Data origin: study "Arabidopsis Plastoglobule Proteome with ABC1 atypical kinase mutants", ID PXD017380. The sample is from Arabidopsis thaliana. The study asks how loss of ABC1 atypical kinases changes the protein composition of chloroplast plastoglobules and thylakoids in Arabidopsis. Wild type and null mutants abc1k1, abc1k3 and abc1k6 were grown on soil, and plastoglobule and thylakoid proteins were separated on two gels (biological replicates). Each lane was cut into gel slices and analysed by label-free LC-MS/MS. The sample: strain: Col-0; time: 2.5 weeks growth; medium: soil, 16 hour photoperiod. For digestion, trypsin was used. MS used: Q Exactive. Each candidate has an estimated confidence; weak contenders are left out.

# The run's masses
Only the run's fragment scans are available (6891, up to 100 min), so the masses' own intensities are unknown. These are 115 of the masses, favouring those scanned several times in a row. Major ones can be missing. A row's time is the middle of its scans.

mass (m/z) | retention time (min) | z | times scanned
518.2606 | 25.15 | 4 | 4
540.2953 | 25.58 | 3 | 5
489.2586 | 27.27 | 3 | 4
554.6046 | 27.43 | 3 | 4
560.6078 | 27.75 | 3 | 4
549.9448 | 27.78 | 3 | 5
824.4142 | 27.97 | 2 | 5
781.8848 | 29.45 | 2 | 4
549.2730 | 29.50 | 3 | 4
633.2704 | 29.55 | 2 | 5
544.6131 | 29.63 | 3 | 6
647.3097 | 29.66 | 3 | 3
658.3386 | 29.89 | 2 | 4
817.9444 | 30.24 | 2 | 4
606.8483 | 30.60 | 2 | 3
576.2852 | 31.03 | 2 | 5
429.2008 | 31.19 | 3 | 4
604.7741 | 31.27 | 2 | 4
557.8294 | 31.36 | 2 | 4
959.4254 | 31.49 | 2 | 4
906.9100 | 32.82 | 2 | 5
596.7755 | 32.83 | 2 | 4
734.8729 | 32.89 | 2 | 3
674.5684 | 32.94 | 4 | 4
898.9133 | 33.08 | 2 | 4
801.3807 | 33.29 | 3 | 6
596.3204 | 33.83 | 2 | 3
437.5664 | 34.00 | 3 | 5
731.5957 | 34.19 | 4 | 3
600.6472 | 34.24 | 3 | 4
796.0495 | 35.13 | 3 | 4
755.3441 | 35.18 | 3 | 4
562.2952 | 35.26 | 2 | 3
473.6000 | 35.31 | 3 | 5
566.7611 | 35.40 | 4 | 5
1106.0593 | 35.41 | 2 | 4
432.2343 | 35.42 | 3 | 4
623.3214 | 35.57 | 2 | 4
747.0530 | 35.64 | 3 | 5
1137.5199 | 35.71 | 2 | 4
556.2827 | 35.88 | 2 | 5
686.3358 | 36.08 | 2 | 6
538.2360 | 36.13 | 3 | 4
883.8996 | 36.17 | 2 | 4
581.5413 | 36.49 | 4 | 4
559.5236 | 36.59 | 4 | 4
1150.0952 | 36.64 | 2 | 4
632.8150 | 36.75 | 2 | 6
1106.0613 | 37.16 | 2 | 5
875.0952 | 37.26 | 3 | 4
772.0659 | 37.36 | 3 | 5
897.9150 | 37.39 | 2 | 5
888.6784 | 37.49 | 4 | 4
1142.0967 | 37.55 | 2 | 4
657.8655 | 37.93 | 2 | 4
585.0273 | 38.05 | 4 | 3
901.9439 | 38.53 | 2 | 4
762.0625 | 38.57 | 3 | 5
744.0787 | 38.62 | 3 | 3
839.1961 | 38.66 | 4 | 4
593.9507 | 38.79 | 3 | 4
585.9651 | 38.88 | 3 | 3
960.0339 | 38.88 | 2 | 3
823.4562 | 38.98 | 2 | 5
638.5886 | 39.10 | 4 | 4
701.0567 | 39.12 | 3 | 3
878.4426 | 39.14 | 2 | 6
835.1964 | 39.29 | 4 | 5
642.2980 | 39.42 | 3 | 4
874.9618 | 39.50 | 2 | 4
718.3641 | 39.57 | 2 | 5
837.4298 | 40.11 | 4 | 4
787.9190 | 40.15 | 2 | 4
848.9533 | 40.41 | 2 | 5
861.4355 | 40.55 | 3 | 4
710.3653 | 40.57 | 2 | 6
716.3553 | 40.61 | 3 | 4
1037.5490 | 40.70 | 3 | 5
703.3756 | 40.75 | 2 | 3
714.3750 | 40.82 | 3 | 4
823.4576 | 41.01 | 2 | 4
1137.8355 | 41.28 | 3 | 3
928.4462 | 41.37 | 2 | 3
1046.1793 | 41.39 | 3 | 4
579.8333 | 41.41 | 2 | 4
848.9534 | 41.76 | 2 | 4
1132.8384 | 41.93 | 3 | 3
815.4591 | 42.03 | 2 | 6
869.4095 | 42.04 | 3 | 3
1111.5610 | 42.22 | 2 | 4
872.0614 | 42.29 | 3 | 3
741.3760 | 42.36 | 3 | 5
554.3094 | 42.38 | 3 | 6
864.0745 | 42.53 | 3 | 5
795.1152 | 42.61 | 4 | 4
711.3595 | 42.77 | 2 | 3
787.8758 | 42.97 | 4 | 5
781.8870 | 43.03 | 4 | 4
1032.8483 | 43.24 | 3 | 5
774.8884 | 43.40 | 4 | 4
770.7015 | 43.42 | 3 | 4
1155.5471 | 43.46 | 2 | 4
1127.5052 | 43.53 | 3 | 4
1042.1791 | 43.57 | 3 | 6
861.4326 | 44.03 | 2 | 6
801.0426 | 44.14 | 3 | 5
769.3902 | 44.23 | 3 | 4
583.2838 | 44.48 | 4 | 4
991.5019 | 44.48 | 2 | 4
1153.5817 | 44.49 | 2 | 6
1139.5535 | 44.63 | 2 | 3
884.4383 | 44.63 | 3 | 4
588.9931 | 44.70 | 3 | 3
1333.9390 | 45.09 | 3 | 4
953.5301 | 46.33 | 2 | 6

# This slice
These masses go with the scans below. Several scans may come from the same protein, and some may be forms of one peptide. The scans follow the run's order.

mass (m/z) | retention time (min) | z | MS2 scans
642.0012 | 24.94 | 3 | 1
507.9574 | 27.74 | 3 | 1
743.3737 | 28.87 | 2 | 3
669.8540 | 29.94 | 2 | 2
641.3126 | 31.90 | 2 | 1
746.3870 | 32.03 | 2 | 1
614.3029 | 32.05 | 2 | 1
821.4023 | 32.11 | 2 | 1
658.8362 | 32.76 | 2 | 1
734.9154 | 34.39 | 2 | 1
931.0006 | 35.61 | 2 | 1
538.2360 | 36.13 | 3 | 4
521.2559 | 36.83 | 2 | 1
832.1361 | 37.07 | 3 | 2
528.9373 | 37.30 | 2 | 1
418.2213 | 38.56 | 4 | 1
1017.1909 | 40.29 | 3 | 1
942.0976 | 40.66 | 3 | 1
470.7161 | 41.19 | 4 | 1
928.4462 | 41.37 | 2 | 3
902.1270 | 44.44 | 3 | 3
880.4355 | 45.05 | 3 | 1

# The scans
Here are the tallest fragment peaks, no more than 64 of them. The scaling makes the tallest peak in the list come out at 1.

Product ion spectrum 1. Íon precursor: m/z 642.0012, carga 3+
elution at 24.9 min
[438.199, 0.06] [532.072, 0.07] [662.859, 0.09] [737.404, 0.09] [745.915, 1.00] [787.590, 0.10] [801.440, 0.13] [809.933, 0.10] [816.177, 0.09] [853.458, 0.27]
What it could be:
#1 M[Oxidation]ASQPAGNNARPPTVQIR | 0.60
From: Ras-related protein RABD2a (RABD2A, P28188), if the peptide is right
Identified fragments: 737.404: y14-NH3++, 745.915: y14++, 801.440: y15-NH3++, 809.933: y15++, 853.458: y16++

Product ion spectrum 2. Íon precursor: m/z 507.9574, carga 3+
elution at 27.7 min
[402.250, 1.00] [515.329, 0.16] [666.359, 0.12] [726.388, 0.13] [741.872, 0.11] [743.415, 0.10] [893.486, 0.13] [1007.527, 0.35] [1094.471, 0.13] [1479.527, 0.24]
What it could be:
#1 VIQHSTINNLGIGR | 0.90
From: 2-Cys peroxiredoxin BAS1, chloroplastic (BAS1, Q96291) (or a close relative)
Identified fragments: 402.250: y4, 515.329: y5, 666.359: b6, 726.388: y7-NH3, 743.415: y7, 893.486: b8, 1007.527: b9

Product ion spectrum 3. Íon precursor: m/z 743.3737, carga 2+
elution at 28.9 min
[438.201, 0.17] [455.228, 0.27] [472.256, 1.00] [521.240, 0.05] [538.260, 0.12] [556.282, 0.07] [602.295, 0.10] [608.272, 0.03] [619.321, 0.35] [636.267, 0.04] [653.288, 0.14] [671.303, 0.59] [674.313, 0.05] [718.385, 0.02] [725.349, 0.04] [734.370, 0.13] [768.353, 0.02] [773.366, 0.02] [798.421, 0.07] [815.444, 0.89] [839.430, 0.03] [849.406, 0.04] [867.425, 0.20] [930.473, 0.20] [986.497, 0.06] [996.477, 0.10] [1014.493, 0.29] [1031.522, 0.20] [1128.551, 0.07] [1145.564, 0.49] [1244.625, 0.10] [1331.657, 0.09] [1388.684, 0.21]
What it could be:
#1 PGSVNTDPVFPNNK | 0.99
From: Photosystem I chlorophyll a/b-binding protein 2, chloroplastic (LHCA2, Q9SYW8)
Identified fragments: 438.201: b5-NH3, 455.228: b5, 472.256: y4, 538.260: b6-H2O, 556.282: b6, 602.295: y5-NH3, 619.321: y5, 653.288: b7-H2O, 671.303: b7, 718.385: y6, 734.370: parent-H2O++, 768.353: b8, 798.421: y7-NH3, 815.444: y7, 839.430: a9, 849.406: b9-H2O, 867.425: b9, 930.473: y8, 986.497: a10, 996.477: b10-H2O, 1014.493: b10, 1031.522: y9, 1128.551: y10-NH3, 1145.564: y10, 1244.625: y11, 1331.657: y12, 1388.684: y13

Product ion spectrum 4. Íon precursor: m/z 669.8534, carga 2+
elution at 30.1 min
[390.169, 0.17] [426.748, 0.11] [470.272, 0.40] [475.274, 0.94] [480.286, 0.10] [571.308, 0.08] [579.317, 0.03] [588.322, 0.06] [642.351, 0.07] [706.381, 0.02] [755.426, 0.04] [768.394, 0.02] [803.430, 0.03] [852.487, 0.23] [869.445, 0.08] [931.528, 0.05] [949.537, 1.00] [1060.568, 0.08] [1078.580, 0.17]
What it could be:
#1 YPEPPLATPPEK | 0.99
From: Valyl-tRNA synthetase (AT9943_LOCUS19329, A0A7G2F850)
Identified fragments: 390.169: b3, 426.748: y8++, 475.274: y9++, 480.286: internal-PPLAT, 571.308: y5, 579.317: y11-H2O++, 588.322: y11++, 642.351: y6, 755.426: y7, 768.394: b7, 852.487: y8, 869.445: b8, 931.528: y9-H2O, 949.537: y9, 1060.568: y10-H2O, 1078.580: y10

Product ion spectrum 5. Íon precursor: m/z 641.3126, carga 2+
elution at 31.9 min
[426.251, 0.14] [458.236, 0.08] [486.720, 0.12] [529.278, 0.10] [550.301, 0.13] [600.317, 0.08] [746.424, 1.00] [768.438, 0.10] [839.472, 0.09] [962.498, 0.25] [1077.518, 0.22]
What it could be:
#1 GFDSEPVFNAAK | 0.90
From: Calcium sensing receptor, chloroplastic (CAS, Q9FN48)
Identified fragments: 458.236: internal-PVFN, 529.278: internal-PVFNA, 550.301: y5, 600.317: internal-PVFNAA, 746.424: y7, 962.498: y9, 1077.518: y10

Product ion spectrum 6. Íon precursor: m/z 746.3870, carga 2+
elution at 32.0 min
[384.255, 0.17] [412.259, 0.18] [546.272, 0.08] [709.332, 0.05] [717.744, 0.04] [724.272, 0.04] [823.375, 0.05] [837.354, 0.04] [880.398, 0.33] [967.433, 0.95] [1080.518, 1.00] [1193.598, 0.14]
What it could be:
#1 IANILSGNYC[Propionamide]QPK | 0.70
From: PsbP domain-containing protein 6, chloroplastic (PPD6, Q9LXX5), if the peptide is right
Identified fragments: 412.259: b4, 546.272: y4, 709.332: y5, 823.375: y6, 880.398: y7, 967.433: y8, 1080.518: y9, 1193.598: y10

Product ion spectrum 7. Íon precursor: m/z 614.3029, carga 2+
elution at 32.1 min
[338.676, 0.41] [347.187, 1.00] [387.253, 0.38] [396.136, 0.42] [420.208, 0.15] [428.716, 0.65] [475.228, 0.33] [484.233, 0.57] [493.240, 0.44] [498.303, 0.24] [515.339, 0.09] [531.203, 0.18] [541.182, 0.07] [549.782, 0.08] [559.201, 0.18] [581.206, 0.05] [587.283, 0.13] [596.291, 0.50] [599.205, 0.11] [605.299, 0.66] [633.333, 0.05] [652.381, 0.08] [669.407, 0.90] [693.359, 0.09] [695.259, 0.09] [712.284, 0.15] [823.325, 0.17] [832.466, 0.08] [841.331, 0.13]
What it could be: unassigned

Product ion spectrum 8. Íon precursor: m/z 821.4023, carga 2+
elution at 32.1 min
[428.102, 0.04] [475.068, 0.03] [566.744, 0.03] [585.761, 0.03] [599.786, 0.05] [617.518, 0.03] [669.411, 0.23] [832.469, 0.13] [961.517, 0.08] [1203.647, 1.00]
What it could be:
#1 MFC[Carbamidomethyl]NKERLDMAVK | 0.70
From: hypothetical protein (AT9943_LOCUS5192, A0A7G2E1J7), if the peptide is right
Identified fragments: 832.469: y7, 961.517: y8, 1203.647: y10

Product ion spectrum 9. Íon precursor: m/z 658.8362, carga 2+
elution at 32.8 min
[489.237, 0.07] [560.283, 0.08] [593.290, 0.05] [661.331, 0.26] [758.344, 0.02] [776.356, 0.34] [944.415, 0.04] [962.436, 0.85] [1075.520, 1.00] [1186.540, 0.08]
What it could be:
#1 LQIWDTAGQER | 0.98
From: Ras-related protein RABD2a (RABD2A, P28188) (or a close relative)
Identified fragments: 489.237: y4, 560.283: y5, 593.290: y10-H2O++, 661.331: y6, 758.344: y7-H2O, 776.356: y7, 944.415: y8-H2O, 962.436: y8, 1075.520: y9, 1186.540: y10-NH3

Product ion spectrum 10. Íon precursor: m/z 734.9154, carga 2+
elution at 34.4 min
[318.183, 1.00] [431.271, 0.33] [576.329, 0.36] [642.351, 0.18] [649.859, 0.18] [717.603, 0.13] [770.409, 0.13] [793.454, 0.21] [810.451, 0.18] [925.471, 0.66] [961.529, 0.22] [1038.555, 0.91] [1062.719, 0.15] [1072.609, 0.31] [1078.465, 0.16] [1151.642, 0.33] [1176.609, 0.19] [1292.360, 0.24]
What it could be:
#1 GLFIIDKEGVIQH | 0.99
From: 2-Cys peroxiredoxin BAS1, chloroplastic (BAS1, Q96291) (or a close relative)
Identified fragments: 318.183: b3, 431.271: b4, 576.329: y10++, 649.859: y11++, 810.451: y7, 925.471: y8, 1038.555: y9, 1072.609: b10, 1151.642: y10

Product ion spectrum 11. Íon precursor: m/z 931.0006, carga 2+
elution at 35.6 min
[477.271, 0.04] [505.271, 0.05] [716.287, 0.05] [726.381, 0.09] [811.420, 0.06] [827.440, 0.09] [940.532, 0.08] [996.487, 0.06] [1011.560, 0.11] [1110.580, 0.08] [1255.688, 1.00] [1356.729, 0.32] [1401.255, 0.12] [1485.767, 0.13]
What it could be:
#1 YVLETPFALTGSHNLAK | 0.90
From: PsbP domain-containing protein 6, chloroplastic (PPD6, Q9LXX5)
Identified fragments: 477.271: a4, 505.271: b4, 726.381: y7, 827.440: y8, 940.532: y9, 1011.560: y10, 1255.688: y12, 1356.729: y13, 1485.767: y14

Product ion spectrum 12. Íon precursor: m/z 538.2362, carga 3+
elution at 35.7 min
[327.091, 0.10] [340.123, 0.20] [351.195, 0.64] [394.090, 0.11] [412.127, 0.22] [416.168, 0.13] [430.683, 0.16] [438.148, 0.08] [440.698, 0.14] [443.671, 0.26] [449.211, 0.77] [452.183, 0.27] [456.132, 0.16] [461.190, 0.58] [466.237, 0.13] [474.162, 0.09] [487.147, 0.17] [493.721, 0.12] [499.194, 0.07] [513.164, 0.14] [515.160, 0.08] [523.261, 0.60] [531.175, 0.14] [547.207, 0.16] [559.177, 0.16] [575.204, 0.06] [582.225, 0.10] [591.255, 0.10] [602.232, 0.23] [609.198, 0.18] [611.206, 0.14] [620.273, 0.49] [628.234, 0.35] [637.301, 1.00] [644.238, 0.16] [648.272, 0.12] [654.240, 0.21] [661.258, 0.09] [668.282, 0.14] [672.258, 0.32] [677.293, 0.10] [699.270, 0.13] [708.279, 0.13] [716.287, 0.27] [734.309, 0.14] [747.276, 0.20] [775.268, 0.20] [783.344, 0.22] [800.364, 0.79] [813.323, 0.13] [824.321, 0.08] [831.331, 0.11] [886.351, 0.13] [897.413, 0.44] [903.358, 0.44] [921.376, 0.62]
What it could be:
#1 TNTDFLPYNGDGFK + an aluminium ion in place of three protons (+23.958 Da) (site open) | 0.40
From: Oxygen-evolving enhancer protein 2-1, chloroplastic (PSBP1, Q42029), if the peptide is right
Identified fragments: 440.698: y8-NH3++, 449.211: y8++, 456.132: b4, 466.237: y4, 523.261: y5, 620.273: y6-NH3, 637.301: y6, 699.270: b6-NH3, 716.287: b6, 783.344: y7-NH3, 800.364: y7, 897.413: y8

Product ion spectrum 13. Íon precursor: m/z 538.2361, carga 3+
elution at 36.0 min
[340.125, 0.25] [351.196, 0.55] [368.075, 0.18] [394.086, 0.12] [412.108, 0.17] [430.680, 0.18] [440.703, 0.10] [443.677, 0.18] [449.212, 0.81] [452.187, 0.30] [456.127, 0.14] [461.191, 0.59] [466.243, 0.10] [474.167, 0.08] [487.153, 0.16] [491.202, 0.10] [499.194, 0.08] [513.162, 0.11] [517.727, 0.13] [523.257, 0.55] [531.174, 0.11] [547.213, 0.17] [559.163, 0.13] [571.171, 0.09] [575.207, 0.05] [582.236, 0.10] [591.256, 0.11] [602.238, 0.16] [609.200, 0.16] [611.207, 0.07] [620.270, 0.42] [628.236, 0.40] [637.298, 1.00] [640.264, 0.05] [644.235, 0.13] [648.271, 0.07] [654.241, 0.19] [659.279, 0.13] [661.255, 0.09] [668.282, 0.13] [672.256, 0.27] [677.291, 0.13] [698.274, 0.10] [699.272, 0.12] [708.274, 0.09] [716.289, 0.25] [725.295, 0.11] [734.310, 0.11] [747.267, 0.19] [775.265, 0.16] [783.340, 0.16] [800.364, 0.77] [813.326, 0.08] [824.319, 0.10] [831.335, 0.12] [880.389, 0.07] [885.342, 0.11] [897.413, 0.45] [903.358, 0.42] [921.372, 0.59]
What it could be:
#1 TNTDFLPYNGDGFK with an aluminium ion in place of three protons (+23.958 Da) (unlocalised) | 0.40
From: Oxygen-evolving enhancer protein 2-1, chloroplastic (PSBP1, Q42029), if the peptide is right
Identified fragments: 440.703: y8-NH3++, 449.212: y8++, 456.127: b4, 523.257: y5, 620.270: y6-NH3, 637.298: y6, 640.264: y11-NH3++, 698.274: b6-H2O, 699.272: b6-NH3, 716.289: b6, 783.340: y7-NH3, 800.364: y7, 813.326: b7, 880.389: y8-NH3, 897.413: y8

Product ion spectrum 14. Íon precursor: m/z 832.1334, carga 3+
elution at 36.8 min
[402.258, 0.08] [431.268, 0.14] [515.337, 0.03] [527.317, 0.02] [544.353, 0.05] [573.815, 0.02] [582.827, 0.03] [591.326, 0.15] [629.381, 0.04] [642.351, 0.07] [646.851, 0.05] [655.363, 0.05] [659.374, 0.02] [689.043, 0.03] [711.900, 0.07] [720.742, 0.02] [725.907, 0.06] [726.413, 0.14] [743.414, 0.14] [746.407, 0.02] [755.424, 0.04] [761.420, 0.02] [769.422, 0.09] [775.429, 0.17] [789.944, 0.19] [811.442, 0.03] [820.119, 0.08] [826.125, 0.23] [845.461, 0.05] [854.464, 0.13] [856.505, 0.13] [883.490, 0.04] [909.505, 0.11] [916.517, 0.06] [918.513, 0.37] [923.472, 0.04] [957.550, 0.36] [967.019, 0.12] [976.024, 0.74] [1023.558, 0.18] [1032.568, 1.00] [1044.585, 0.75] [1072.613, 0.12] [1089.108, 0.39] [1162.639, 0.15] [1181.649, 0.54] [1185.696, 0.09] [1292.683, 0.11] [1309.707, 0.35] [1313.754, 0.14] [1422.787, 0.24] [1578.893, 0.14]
Compared with scan 10, this peptide measures about 1025.56 Da heavier. Recurring here: scan 10's b4 and b10. Shifted by that mass, divided by the ion's charge: scan 10's y10++ to 1089.108 (y20++ here), y11++ to 1162.639 (y21++ here).
What it could be:
#1 GLFIIDKEGVIQHSTINNLGIGR | 0.99
From: 2-Cys peroxiredoxin BAS1, chloroplastic (BAS1, Q96291) (or a close relative)
Identified fragments: 431.268: b4, 515.337: y5, 544.353: b5, 591.326: y11++, 629.381: y6, 646.851: y12-NH3++, 655.363: y12++, 659.374: b6, 711.900: y13++, 725.907: b13++, 726.413: y20+++, 743.414: y7, 761.420: y14++, 769.422: b14++, 775.429: y21+++, 789.944: y15++, 811.442: b15-NH3++, 826.125: parent-H2O+++, 845.461: y16-H2O++, 854.464: y16++, 856.505: y8, 909.505: y17-H2O++, 916.517: b8, 918.513: y17++, 957.550: y9, 967.019: y18-H2O++, 976.024: y18++, 1023.558: y19-H2O++, 1032.568: y19++, 1044.585: y10, 1072.613: b10, 1089.108: y20++, 1162.639: y21++, 1181.649: y11, 1185.696: b11, 1292.683: y12-NH3, 1309.707: y12, 1313.754: b12, 1422.787: y13, 1578.893: y15

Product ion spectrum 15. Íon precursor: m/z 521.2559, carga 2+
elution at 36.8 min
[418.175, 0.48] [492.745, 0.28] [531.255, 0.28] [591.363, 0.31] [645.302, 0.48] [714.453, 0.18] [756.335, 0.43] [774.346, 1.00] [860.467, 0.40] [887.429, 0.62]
What it could be:
#1 GPIENLFDH | 0.99
From: Chlorophyll a-b binding protein 2.4, chloroplastic (LHCB2.4, Q9XF87) (or a close relative)
Identified fragments: 418.175: y3, 492.745: y8++, 531.255: y4, 645.302: y5, 756.335: y6-H2O, 774.346: y6, 887.429: y7

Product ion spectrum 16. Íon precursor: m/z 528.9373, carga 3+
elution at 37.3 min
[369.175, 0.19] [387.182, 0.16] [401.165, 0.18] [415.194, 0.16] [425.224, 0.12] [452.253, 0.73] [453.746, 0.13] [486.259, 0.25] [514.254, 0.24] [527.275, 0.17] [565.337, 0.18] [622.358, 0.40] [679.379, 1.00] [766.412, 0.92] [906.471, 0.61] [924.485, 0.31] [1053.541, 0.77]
What it could be:
#1 VEDGIFGTSGGIGFTK | 0.99
From: Photosystem II 22 kDa protein, chloroplastic (PSBS, Q9XF91)
Identified fragments: 401.165: b4, 425.224: y9-H2O++, 452.253: y4, 486.259: a5, 514.254: b5, 527.275: y11-H2O++, 565.337: y5, 622.358: y6, 679.379: y7, 766.412: y8, 906.471: y10-H2O, 924.485: y10, 1053.541: y11-H2O

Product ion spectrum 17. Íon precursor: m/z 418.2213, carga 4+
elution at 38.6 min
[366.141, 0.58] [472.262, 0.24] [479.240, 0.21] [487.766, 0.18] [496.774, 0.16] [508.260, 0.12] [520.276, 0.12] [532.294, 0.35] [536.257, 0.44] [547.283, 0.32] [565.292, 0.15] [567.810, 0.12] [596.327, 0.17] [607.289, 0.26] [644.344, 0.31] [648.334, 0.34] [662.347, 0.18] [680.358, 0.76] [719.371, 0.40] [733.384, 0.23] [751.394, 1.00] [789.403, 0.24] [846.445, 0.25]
What it could be:
#1 FAM[Oxidation]LGAAGAIAPEILGK, carrying an aluminium ion in place of three protons (+23.958 Da) at an undetermined site | 0.40
From: Photosystem I chlorophyll a/b-binding protein 3-1, chloroplastic (LHCA3, Q9SY97), if the peptide is right
Identified fragments: 366.141: b3, 479.240: b4, 487.766: y10-H2O++, 496.774: y10++, 508.260: a5, 532.294: y11++, 536.257: b5, 565.292: y5-H2O, 567.810: y12++, 596.327: y13++, 607.289: b6, 644.344: y14-NH3++, 662.347: y6-H2O, 680.358: y6, 733.384: y7-H2O, 751.394: y7

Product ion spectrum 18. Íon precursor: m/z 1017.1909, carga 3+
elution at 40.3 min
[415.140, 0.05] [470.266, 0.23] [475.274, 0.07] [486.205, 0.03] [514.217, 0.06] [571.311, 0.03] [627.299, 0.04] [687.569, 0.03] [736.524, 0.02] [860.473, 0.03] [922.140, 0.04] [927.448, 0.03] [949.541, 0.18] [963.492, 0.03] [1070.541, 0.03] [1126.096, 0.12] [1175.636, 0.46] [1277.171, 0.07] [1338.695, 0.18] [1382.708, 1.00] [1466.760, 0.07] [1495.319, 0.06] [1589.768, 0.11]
Against scan 4, the neutral mass is about 1710.86 Da heavier. Recurring here: that scan's y5, y9 and y9++.
What it could be:
#1 WVPDSDVITQALEEKYPEPPLATPPEK | 0.90
From: Valyl-tRNA synthetase (AT9943_LOCUS19329, A0A7G2F850)
Identified fragments: 470.266: y4, 475.274: y9++, 514.217: internal-PDSDV, 571.311: y5, 627.299: internal-PDSDVI, 922.140: y25+++, 949.541: y9, 1126.096: y20++, 1175.636: y11, 1338.695: y12, 1382.708: y25++

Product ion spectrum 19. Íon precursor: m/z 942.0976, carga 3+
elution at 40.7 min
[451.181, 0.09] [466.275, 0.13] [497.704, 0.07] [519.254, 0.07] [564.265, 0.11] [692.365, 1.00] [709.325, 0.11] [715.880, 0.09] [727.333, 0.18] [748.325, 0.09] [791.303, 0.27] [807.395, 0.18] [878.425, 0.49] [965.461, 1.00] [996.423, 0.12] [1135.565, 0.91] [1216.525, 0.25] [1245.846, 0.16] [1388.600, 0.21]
What it could be:
#1 YLTGEYPGDYGWDTAGLSADPETFAK | 0.90
From: Chlorophyll a-b binding protein 2.4, chloroplastic (LHCB2.4, Q9XF87) (or a close relative)
Identified fragments: 451.181: internal-TGEY, 466.275: y4, 564.265: b5, 692.365: y6, 709.325: b6-H2O, 727.333: b6, 807.395: y7, 878.425: y8, 965.461: y9, 996.423: b9, 1135.565: y11, 1216.525: b11

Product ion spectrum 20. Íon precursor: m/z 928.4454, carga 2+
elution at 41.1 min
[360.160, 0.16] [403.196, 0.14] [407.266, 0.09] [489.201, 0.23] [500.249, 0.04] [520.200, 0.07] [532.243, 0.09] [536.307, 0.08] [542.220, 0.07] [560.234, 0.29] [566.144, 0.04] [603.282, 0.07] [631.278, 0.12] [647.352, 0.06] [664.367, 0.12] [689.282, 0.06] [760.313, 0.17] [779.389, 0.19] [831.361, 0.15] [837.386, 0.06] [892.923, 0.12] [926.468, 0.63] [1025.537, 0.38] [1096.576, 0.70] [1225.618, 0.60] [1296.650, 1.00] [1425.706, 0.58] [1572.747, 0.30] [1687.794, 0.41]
What it could be:
#1 APDFEAEAVFDQEFIK | 0.99
From: 2-Cys peroxiredoxin BAS1, chloroplastic (BAS1, Q96291) (or a close relative)
Identified fragments: 407.266: y3, 489.201: internal-PDFE, 532.243: a5, 536.307: y4, 542.220: b5-H2O, 560.234: b5, 603.282: a6, 631.278: b6, 647.352: y5-NH3, 664.367: y5, 689.282: internal-PDFEAE, 760.313: b7, 779.389: y6, 831.361: b8, 892.923: y15++, 926.468: y7, 1025.537: y8, 1096.576: y9, 1225.618: y10, 1296.650: y11, 1425.706: y12, 1572.747: y13, 1687.794: y14

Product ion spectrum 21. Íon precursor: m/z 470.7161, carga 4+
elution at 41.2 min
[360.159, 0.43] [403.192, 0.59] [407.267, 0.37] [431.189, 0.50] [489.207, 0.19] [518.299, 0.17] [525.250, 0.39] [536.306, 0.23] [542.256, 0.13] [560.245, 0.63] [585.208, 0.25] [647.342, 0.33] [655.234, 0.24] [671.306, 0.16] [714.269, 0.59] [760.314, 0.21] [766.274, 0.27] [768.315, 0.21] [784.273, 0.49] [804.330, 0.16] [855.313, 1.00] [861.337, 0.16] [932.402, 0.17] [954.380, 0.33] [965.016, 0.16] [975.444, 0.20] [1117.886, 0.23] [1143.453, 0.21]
What it could be:
#1 APDFEAEAVFDQEFIK, carrying an aluminium ion in place of three protons (+23.958 Da) at an undetermined site | 0.40
From: 2-Cys peroxiredoxin BAS1, chloroplastic (BAS1, Q96291) (or a close relative), if the peptide is right
Identified fragments: 360.159: internal-PDF, 407.267: y3, 431.189: b4, 518.299: y4-H2O, 536.306: y4, 560.245: b5, 647.342: y5-NH3, 766.274: b7-H2O, 784.273: b7, 855.313: b8, 954.380: b9

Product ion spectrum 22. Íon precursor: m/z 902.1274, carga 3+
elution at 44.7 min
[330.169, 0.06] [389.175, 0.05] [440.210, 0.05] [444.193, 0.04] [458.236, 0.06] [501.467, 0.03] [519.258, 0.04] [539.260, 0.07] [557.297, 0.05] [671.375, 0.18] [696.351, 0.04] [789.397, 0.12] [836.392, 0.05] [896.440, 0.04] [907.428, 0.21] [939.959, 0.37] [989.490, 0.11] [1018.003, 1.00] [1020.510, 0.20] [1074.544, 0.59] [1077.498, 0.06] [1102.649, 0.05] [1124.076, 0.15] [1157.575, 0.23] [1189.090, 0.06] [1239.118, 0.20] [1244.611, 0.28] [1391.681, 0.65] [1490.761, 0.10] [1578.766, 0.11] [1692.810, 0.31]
What it could be:
#1 LNTEVLGVSVDSVFSHLAW[Dioxidation]VQTDR | 0.85
From: 2-Cys peroxiredoxin BAS1, chloroplastic (BAS1, Q96291) (or a close relative)
Identified fragments: 330.169: internal-TEV, 440.210: b4-H2O, 519.258: y4, 557.297: b5, 696.351: y11++, 789.397: y13++, 836.392: y6, 896.440: y15++, 907.428: y7, 939.959: y16++, 989.490: y17++, 1018.003: y18++, 1020.510: y8, 1074.544: y19++, 1124.076: y20++, 1157.575: y9, 1239.118: y22++, 1244.611: y10, 1391.681: y11, 1490.761: y12, 1692.810: y14

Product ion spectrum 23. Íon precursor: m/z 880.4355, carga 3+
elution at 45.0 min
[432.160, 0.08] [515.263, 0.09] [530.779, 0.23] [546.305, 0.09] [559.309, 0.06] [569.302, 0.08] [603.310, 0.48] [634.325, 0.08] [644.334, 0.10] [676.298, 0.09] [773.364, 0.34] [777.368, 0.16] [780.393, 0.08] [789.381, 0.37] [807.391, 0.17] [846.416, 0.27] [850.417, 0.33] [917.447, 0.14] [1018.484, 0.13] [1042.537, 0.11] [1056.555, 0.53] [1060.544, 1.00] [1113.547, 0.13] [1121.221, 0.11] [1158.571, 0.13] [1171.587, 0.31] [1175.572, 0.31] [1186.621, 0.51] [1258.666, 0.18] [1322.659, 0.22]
What it could be:
#1 LTGTDVGYPGGLWFDPLGW[Trp->Kynurenin]GSGSPAK | 0.30
From: Photosystem I chlorophyll a/b-binding protein 2, chloroplastic (LHCA2, Q9SYW8), if the peptide is right
Identified fragments: 515.263: internal-PLGW[Trp->Kynurenin]G, 530.779: y11++, 569.302: b6-H2O, 603.310: y7, 644.334: b7, 789.381: b8-H2O, 807.391: b8, 850.417: y9, 1018.484: b11, 1042.537: y11-H2O, 1060.544: y11, 1113.547: b12-H2O, 1175.572: y12, 1322.659: y13

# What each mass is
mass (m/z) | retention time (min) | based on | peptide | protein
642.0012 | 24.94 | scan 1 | M[Oxidation]ASQPAGNNARPPTVQIR (uncertain) | RABD2A, if the peptide is right
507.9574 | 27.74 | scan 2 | VIQHSTINNLGIGR | BAS1 (or a close relative)
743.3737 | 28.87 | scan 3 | PGSVNTDPVFPNNK | LHCA2
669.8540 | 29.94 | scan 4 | YPEPPLATPPEK | Valyl-tRNA synthetase (A0A7G2F850)
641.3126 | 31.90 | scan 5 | GFDSEPVFNAAK | CAS
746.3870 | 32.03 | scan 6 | IANILSGNYC[Propionamide]QPK (uncertain) | PPD6, if the peptide is right
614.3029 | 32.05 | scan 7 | unknown | -
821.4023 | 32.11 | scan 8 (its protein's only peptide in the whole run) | MFC[Carbamidomethyl]NKERLDMAVK (uncertain) | hypothetical protein (A0A7G2E1J7), if the peptide is right (rests on one peptide)
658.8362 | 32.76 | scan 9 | LQIWDTAGQER | RABD2A (or a close relative)
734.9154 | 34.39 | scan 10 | GLFIIDKEGVIQH | BAS1 (or a close relative)
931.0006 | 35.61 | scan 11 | YVLETPFALTGSHNLAK | PPD6
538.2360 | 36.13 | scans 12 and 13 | TNTDFLPYNGDGFK with an aluminium ion in place of three protons (+23.958 Da); the site is not settled (only a guess) | PSBP1, if the peptide is right
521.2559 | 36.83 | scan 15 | GPIENLFDH | LHCB2.4 (or a close relative)
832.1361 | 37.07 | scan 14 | GLFIIDKEGVIQHSTINNLGIGR | BAS1 (or a close relative)
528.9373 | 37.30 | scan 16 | VEDGIFGTSGGIGFTK | PSBS
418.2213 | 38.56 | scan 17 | FAM[Oxidation]LGAAGAIAPEILGK, carrying an aluminium ion in place of three protons (+23.958 Da) at an undetermined site (only a guess) | LHCA3, if the peptide is right
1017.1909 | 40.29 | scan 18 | WVPDSDVITQALEEKYPEPPLATPPEK | Valyl-tRNA synthetase (A0A7G2F850)
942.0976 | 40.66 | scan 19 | YLTGEYPGDYGWDTAGLSADPETFAK | LHCB2.4 (or a close relative)
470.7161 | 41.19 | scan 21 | APDFEAEAVFDQEFIK plus an aluminium ion in place of three protons (+23.958 Da), site not determined (only a guess) | BAS1 (or a close relative), if the peptide is right
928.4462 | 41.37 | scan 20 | APDFEAEAVFDQEFIK | BAS1 (or a close relative)
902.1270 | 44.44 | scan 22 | LNTEVLGVSVDSVFSHLAW[Dioxidation]VQTDR | BAS1 (or a close relative)
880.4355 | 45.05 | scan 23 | LTGTDVGYPGGLWFDPLGW[Trp->Kynurenin]GSGSPAK (only a guess) | LHCA2, if the peptide is right

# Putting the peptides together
- Scans 2, 10, 14, 20 and 22: 5 peptides of 2-Cys peroxiredoxin BAS1, chloroplastic (BAS1, Q96291). These scans cover residues 79-94, 136-159 and 196-218 of its 266 residues. Each could also come from a close relative. Scan 21 may belong here too.
- Scans 4 and 18: 2 peptides of Valyl-tRNA synthetase (AT9943_LOCUS19329, A0A7G2F850). These scans cover residues 630-656 of its 2462 residues.
- Scans 15 and 19: 2 peptides of Chlorophyll a-b binding protein 2.4, chloroplastic (LHCB2.4, Q9XF87). These scans cover residues 69-94 and 238-246 of its 266 residues. Each could also come from a close relative.